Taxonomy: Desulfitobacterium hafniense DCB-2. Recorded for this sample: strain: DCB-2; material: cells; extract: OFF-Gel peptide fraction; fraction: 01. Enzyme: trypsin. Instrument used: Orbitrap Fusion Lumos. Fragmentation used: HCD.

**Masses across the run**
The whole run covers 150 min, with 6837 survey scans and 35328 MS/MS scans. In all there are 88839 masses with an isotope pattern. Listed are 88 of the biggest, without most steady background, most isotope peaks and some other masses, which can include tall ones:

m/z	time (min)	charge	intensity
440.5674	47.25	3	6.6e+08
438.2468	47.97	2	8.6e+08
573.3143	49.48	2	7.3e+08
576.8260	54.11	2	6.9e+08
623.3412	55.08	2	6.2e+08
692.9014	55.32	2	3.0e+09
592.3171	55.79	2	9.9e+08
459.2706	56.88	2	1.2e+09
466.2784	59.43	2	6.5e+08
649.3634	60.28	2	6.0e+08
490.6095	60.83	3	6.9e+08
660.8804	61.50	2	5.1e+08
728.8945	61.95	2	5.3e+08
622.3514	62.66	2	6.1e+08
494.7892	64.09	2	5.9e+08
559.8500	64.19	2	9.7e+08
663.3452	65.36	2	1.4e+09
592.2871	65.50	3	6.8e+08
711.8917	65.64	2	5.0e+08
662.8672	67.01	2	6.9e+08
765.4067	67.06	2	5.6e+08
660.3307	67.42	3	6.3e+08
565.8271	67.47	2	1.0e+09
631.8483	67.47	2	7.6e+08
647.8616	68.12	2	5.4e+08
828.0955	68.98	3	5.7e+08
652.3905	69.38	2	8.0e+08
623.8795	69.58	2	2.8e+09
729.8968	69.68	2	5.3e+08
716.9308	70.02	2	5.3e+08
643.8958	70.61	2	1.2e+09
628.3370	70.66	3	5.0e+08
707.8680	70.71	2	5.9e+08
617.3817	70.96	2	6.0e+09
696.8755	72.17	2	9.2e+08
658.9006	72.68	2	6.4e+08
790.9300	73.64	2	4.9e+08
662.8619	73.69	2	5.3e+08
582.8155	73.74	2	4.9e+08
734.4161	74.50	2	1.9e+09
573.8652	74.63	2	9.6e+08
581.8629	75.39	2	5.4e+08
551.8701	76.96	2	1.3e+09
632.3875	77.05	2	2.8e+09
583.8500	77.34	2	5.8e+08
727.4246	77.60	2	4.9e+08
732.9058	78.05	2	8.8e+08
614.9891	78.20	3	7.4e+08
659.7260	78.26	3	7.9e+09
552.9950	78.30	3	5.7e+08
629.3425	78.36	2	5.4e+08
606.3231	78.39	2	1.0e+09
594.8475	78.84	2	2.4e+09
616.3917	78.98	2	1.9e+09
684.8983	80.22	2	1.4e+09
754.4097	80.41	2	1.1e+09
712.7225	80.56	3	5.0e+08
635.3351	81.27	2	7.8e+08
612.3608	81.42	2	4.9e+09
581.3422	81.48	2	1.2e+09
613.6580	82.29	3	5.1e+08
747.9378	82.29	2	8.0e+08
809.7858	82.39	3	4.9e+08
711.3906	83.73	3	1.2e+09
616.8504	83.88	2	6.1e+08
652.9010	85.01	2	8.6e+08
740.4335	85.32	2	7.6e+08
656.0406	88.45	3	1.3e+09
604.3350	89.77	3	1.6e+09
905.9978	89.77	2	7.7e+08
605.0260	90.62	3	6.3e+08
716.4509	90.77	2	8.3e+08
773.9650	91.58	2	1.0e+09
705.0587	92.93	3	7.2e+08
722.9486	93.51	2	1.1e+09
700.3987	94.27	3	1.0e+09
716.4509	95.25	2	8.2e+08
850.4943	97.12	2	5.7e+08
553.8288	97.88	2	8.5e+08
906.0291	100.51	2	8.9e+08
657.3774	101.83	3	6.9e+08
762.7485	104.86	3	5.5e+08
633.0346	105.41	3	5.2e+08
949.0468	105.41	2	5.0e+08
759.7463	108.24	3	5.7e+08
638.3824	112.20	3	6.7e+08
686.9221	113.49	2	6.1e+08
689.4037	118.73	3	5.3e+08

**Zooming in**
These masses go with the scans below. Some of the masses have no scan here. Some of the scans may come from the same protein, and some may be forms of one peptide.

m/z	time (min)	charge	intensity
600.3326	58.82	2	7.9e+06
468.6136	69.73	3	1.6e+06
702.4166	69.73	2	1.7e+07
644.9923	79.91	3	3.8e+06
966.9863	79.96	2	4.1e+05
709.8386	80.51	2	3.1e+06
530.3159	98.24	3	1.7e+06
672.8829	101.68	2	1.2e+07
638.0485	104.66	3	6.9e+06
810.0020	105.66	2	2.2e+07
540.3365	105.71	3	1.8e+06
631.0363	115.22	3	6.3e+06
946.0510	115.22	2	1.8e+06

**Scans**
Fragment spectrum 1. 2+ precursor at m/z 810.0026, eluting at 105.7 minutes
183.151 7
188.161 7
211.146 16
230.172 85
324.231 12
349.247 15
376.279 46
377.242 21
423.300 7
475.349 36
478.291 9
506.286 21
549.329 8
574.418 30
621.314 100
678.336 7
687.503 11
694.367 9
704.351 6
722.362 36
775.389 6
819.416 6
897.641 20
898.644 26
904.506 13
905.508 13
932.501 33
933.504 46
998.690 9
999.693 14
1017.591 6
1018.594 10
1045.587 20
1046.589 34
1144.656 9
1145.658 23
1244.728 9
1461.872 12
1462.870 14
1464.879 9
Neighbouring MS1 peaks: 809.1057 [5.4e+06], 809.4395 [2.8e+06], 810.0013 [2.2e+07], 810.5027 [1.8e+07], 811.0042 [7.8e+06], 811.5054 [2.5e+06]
Proposed peptide: (+229.16)-FEDTPLIVVK(+229.16)
Reliability: 0.99
Source protein: Transcriptional repressor NrdR (nrdR, B8G0R5)
What each peak is: y1 +K(+229.16) 376.28, y2 +V 475.35, y3 +V 574.42, y4 +I 687.50, y6 +PL 897.64, y7 +T 998.69, b1 +(+229.16)-F 377.24, b2 +E 506.29, b3 +D 621.31, b4 +T 722.36, b5 +P 819.42, b6 +L 932.50, b7 +I 1045.59, b8 +V 1144.66, b4-H2O 704.35, a1 349.25, a2 478.29, a4 694.37, a6 904.51, a7 1017.59, internal-PL-CO 183.15, internal-PL 211.15, internal-PLI 324.23, internal-PLIV 423.30, intact tag 230.17, a6 13C 905.51

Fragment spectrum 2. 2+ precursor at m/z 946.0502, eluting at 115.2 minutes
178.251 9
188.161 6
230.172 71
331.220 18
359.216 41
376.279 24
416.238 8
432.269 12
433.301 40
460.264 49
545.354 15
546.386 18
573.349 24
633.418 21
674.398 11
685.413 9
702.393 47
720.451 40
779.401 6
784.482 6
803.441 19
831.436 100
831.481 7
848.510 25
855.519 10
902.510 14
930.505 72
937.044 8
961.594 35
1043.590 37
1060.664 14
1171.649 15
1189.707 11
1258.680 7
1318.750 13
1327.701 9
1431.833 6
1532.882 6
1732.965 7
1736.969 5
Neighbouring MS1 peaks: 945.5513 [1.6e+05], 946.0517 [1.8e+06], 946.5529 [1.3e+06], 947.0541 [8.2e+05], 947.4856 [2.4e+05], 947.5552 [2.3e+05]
Proposed peptide: (+229.16)-ETIEEVLQSSLGK(+229.16)
Reliability: 0.99
Source protein: DNA-directed DNA polymerase (Dhaf_0050, B8FY14)
What each peak is: y1 +K(+229.16) 376.28, y2 +G 433.30, y3 +L 546.39, y4 +S 633.42, y5 +S 720.45, y6 +Q 848.51, y7 +L 961.59, y8 +V 1060.66, y9 +E 1189.71, y10 +E 1318.75, y11 +I 1431.83, y12 +T 1532.88, b1 +(+229.16)-E 359.22, b2 +T 460.26, b3 +I 573.35, b4 +E 702.39, b5 +E 831.44, b6 +V 930.51, b7 +L 1043.59, b8 +Q 1171.65, b9 +S 1258.68, y6-NH3 831.48, b10-H2O 1327.70, a1 331.22, a2 432.27, a3 545.35, a4 674.40, a5 803.44, a6 902.51, p-H2O²⁺ 937.04, intact tag 230.17

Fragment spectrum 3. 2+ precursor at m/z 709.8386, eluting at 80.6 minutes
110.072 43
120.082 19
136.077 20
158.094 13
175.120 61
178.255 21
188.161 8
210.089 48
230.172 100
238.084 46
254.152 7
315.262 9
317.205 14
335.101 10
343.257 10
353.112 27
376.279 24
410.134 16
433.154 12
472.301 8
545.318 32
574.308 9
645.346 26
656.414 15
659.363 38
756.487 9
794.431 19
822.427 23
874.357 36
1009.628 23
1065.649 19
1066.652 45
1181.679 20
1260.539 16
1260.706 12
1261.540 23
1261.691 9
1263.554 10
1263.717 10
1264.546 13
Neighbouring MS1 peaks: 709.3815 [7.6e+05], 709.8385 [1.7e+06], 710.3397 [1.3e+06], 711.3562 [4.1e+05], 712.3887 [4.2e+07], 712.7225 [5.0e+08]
Proposed peptide: (+229.16)-SLDNYFC(+57.02)DR
Reliability: 0.99
Source protein: Phosphoribulokinase/uridine kinase (Dhaf_3054, B8G016)
What each peak is: y1 +R 175.12, y6 874.36, b1 +(+229.16)-S 317.21, b3 +LD 545.32, b4 +N 659.36, b5 +Y 822.43, y1-NH3 158.09, y3-NH3 433.15, a5 794.43, Imm-F 120.08, Imm-Y 136.08, intact tag 230.17

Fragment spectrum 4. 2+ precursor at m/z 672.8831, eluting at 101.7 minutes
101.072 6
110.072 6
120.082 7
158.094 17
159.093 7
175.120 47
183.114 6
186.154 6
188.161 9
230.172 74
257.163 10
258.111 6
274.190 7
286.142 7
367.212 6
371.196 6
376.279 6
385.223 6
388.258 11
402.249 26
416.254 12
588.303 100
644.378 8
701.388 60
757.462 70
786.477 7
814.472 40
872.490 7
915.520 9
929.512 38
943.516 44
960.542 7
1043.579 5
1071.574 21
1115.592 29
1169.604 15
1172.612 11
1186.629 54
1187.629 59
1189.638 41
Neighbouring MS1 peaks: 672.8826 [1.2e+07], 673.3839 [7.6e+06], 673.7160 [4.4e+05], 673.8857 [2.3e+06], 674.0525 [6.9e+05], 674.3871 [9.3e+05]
Proposed peptide: (+229.16)-WGDILEQVR
Reliability: 0.99
Source protein: DNA-directed DNA polymerase (Dhaf_0050, B8FY14)
What each peak is: y1 +R 175.12, y2 +V 274.19, y3 +Q 402.25, y5 +LE 644.38, y6 +I 757.46, y7 +D 872.49, y8 +G 929.51, b1 +(+229.16)-W 416.25, b3 +GD 588.30, b4 +I 701.39, b5 +L 814.47, b6 +E 943.52, b7 +Q 1071.57, y1-NH3 158.09, y2-NH3 257.16, y3-NH3 385.22, a1 388.26, a5 786.48, a6 915.52, a7 1043.58, internal-EQ 258.11, internal-GDI 286.14, internal-LEQ 371.20, Imm-Q 101.07, Imm-W 159.09, intact tag 230.17

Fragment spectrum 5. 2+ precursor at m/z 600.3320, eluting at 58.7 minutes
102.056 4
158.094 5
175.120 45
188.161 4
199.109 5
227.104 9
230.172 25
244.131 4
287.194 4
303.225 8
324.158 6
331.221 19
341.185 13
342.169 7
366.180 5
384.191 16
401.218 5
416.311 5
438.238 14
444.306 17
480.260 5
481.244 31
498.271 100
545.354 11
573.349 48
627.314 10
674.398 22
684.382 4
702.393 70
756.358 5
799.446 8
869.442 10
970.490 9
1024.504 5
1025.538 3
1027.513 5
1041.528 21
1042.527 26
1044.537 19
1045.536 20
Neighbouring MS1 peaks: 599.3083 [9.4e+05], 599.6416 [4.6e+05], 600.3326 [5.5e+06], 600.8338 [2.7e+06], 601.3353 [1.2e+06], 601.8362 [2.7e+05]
Proposed peptide: (+229.16)-TLEEPPER
Reliability: 0.99
Source protein: DNA-directed DNA polymerase (Dhaf_0050, B8FY14)
What each peak is: y1 +R 175.12, y3 +PE 401.22, y4 +P 498.27, y5 +E 627.31, y6 +E 756.36, y7 +L 869.44, b1 +(+229.16)-T 331.22, b2 +L 444.31, b3 +E 573.35, b4 +E 702.39, b5 +P 799.45, b7 +PE 1025.54, y1-NH3 158.09, y3-NH3 384.19, y4-H2O 480.26, y4-NH3 481.24, b4-H2O 684.38, a1 303.23, a2 416.31, a3 545.35, a4 674.40, internal-EP-CO 199.11, internal-EP 227.10, internal-EPP 324.16, Imm-E 102.06, intact tag 230.17

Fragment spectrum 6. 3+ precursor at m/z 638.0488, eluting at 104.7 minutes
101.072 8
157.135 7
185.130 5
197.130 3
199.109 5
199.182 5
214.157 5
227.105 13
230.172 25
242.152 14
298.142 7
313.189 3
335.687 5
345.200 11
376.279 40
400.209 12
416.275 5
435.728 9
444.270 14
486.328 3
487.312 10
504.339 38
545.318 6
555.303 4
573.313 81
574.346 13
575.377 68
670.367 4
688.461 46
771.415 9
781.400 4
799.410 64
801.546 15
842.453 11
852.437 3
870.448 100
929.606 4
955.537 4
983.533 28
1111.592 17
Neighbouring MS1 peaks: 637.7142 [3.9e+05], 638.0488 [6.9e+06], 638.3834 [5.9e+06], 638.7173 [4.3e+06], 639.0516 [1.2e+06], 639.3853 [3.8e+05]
Proposed peptide: (+229.16)-DVEPEALQIIAQK(+229.16)
Reliability: 0.99
Source protein: DNA-directed DNA polymerase (Dhaf_0050, B8FY14)
What each peak is: y1 +K(+229.16) 376.28, y2 +Q 504.34, y3 +A 575.38, y4 +I 688.46, y5 +I 801.55, y6 +Q 929.61, b1 +(+229.16)-D 345.20, b2 +V 444.27, b3 +E 573.31, b4 +P 670.37, b5 +E 799.41, b6 +A 870.45, b7 +L 983.53, b8 +Q 1111.59, y2-H2O 486.33, y2-NH3 487.31, b3-H2O 555.30, b5-H2O 781.40, b6-H2O 852.44, a2 416.28, a3 545.32, a5 771.42, a6 842.45, a7 955.54, internal-AL-CO 157.14, internal-AL 185.13, internal-EP-CO 199.11, internal-LQ-CO 214.16, internal-EP 227.11, internal-LQ 242.15, internal-PEA 298.14, internal-ALQ 313.19, Imm-Q 101.07, intact tag 230.17

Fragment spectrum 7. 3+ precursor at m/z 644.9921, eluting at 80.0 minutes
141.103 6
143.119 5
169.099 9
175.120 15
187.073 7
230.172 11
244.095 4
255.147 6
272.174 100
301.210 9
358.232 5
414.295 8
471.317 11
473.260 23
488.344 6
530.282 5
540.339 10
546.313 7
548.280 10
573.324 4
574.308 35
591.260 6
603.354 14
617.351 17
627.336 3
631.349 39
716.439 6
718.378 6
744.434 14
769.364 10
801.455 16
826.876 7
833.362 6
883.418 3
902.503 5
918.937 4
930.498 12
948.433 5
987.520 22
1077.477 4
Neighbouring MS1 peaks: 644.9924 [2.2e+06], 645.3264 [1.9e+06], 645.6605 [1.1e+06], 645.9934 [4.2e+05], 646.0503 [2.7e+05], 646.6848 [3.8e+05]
Proposed peptide: (+229.16)-ALGC(+57.02)LGEGINQGM(+15.99)DPR
Reliability: 0.99
Source protein: DNA-directed DNA polymerase (Dhaf_0050, B8FY14)
What each peak is: y1 +R 175.12, y2 +P 272.17, y5 +GM(+15.99)D 591.26, y7 +NQ 833.36, b1 +(+229.16)-A 301.21, b2 +L 414.30, b3 +G 471.32, b4 +C(+57.02) 631.35, b5 +L 744.43, b6 +G 801.46, b7 +E 930.50, b8 +G 987.52, y2-NH3 255.15, y7-CH4SO 769.36, a4 603.35, a5 716.44, a7 902.50, internal-GE 187.07, internal-GEG 244.10, intact tag 230.17

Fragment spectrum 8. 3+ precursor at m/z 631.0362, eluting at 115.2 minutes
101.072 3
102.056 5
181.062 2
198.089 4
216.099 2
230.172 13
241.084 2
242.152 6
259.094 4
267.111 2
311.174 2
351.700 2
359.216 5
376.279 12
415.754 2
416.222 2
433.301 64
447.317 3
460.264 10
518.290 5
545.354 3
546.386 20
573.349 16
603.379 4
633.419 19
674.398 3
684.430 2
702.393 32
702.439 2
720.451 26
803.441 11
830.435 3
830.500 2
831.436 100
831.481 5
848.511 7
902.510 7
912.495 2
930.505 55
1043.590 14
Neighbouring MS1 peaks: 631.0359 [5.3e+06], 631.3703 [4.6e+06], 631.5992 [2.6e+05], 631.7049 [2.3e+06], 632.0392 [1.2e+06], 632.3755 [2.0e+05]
The same neutral mass as scan 2, in a different charge state and at about the same time. Shared peaks include that scan's b6, b7, y1, y2, y3, y4, y5 and y6.
Proposed peptide: (+229.16)-ETIEEVLQSSLGK(+229.16)
Reliability: 0.99
Source protein: DNA-directed DNA polymerase (Dhaf_0050, B8FY14)
What each peak is: y1 +K(+229.16) 376.28, y2 +G 433.30, y3 +L 546.39, y4 +S 633.42, y5 +S 720.45, y6 +Q 848.51, b1 +(+229.16)-E 359.22, b2 +T 460.26, b3 +I 573.35, b4 +E 702.39, b5 +E 831.44, b6 +V 930.51, b7 +L 1043.59, y5-H2O 702.44, y6-H2O 830.50, y6-NH3 831.48, y6-H2O²⁺ 415.75, b6-H2O 912.50, a3 545.35, a4 674.40, a5 803.44, a6 902.51, internal-QS-H2O 198.09, internal-QS 216.10, internal-EE-H2O 241.08, internal-LQ 242.15, internal-EE 259.09, Imm-Q 101.07, Imm-E 102.06, intact tag 230.17

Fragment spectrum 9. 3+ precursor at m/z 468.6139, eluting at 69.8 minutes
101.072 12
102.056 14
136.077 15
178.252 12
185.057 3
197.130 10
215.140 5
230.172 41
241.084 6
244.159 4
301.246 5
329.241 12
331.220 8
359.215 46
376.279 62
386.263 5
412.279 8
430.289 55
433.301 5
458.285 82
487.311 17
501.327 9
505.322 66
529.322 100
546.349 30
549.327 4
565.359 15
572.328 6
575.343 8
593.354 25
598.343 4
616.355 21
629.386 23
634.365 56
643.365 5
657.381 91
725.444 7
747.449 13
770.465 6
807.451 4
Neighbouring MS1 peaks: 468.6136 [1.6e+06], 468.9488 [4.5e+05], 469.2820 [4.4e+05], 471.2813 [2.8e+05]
Proposed peptide: (+229.16)-EVAQIEEK(+229.16)
Reliability: 0.99
Source protein: Phosphoribulokinase/uridine kinase (Dhaf_3054, B8G016)
What each peak is: y1 +K(+229.16) 376.28, y2 +E 505.32, y3 +E 634.37, y4 +I 747.45, b1 +(+229.16)-E 359.22, b2 +V 458.29, b3 +A 529.32, b4 +Q 657.38, b5 +I 770.47, y2-H2O 487.31, y2-H2O²⁺ 244.16, y3-H2O 616.36, a1 331.22, a2 430.29, a3 501.33, a4 629.39, Imm-Q 101.07, Imm-E 102.06, intact tag 230.17

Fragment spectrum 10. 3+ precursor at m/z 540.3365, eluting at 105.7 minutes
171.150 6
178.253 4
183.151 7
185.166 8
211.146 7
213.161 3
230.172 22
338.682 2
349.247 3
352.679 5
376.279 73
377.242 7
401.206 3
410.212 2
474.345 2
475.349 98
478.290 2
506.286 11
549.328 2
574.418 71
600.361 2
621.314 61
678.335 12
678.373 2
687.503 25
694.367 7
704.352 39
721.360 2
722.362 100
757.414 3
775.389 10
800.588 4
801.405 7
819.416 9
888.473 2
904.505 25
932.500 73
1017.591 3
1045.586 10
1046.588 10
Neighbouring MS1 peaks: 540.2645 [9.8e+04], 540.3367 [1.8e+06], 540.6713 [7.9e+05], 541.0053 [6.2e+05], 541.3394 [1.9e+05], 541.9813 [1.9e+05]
Same neutral mass as scan 1, at another charge and at about the same time. Shared peaks include scan 1's b4, b5, b6, b7, y1, y2, y3 and y4.
Proposed peptide: (+229.16)-FEDTPLIVVK(+229.16)
Reliability: 0.99
Source protein: Transcriptional repressor NrdR (nrdR, B8G0R5)
What each peak is: y1 +K(+229.16) 376.28, y2 +V 475.35, y3 +V 574.42, y4 +I 687.50, y5 +L 800.59, b1 +(+229.16)-F 377.24, b2 +E 506.29, b3 +D 621.31, b4 +T 722.36, b5 +P 819.42, b6 +L 932.50, b7 +I 1045.59, b4-H2O 704.35, b5-H2O 801.41, a1 349.25, a2 478.29, a4 694.37, a6 904.51, a7 1017.59, internal-PL-CO 183.15, internal-IV-CO 185.17, internal-PL 211.15, internal-IV 213.16, intact tag 230.17, b7 13C 1046.59

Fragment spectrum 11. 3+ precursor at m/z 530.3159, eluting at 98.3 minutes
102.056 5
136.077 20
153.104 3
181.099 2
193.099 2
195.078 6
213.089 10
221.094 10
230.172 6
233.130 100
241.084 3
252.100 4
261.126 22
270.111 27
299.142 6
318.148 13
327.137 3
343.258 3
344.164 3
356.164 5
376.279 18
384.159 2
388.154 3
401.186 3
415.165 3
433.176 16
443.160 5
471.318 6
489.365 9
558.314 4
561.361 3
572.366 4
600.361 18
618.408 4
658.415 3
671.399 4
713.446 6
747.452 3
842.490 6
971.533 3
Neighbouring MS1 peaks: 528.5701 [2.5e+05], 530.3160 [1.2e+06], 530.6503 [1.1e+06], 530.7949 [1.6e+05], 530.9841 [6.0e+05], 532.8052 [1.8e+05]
Proposed peptide: (+229.16)-LQELEEEIK(+229.16)
Reliability: 0.99
Source protein: DNA-directed DNA polymerase (Dhaf_0050, B8FY14)
What each peak is: y1 +K(+229.16) 376.28, y2 +I 489.37, y3 +E 618.41, y4 +E 747.45, b1 +(+229.16)-L 343.26, b2 +Q 471.32, b3 +E 600.36, b4 +L 713.45, b5 +E 842.49, b6 +E 971.53, a3 572.37, Imm-E 102.06, intact tag 230.17

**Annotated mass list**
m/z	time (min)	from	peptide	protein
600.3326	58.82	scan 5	(+229.16)-TLEEPPER	DNA-directed DNA polymerase (B8FY14)
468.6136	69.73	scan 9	(+229.16)-EVAQIEEK(+229.16)	Phosphoribulokinase/uridine kinase (B8G016)
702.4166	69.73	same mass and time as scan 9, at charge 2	(+229.16)-EVAQIEEK(+229.16)	Phosphoribulokinase/uridine kinase (B8G016)
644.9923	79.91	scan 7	(+229.16)-ALGC(+57.02)LGEGINQGM(+15.99)DPR	DNA-directed DNA polymerase (B8FY14)
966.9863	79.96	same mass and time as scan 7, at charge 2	(+229.16)-ALGC(+57.02)LGEGINQGM(+15.99)DPR	DNA-directed DNA polymerase (B8FY14)
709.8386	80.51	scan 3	(+229.16)-SLDNYFC(+57.02)DR	Phosphoribulokinase/uridine kinase (B8G016)
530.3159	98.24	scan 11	(+229.16)-LQELEEEIK(+229.16)	DNA-directed DNA polymerase (B8FY14)
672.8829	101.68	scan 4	(+229.16)-WGDILEQVR	DNA-directed DNA polymerase (B8FY14)
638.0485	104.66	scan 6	(+229.16)-DVEPEALQIIAQK(+229.16)	DNA-directed DNA polymerase (B8FY14)
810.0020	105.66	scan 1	(+229.16)-FEDTPLIVVK(+229.16)	nrdR
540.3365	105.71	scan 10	(+229.16)-FEDTPLIVVK(+229.16)	nrdR
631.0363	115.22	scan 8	(+229.16)-ETIEEVLQSSLGK(+229.16)	DNA-directed DNA polymerase (B8FY14)
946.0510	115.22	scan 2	(+229.16)-ETIEEVLQSSLGK(+229.16)	DNA-directed DNA polymerase (B8FY14)

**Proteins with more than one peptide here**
- Scans 2, 4, 5, 6, 7, 8 and 11: 6 peptides of DNA-directed DNA polymerase (Dhaf_0050, B8FY14). These scans cover residues 142-149, 197-209, 263-278, 373-381, 442-450 and 495-507 of its 554 residues.
- Scans 3 and 9: 2 peptides of Phosphoribulokinase/uridine kinase (Dhaf_3054, B8G016). These scans cover residues 55-62 and 234-242 of its 462 residues.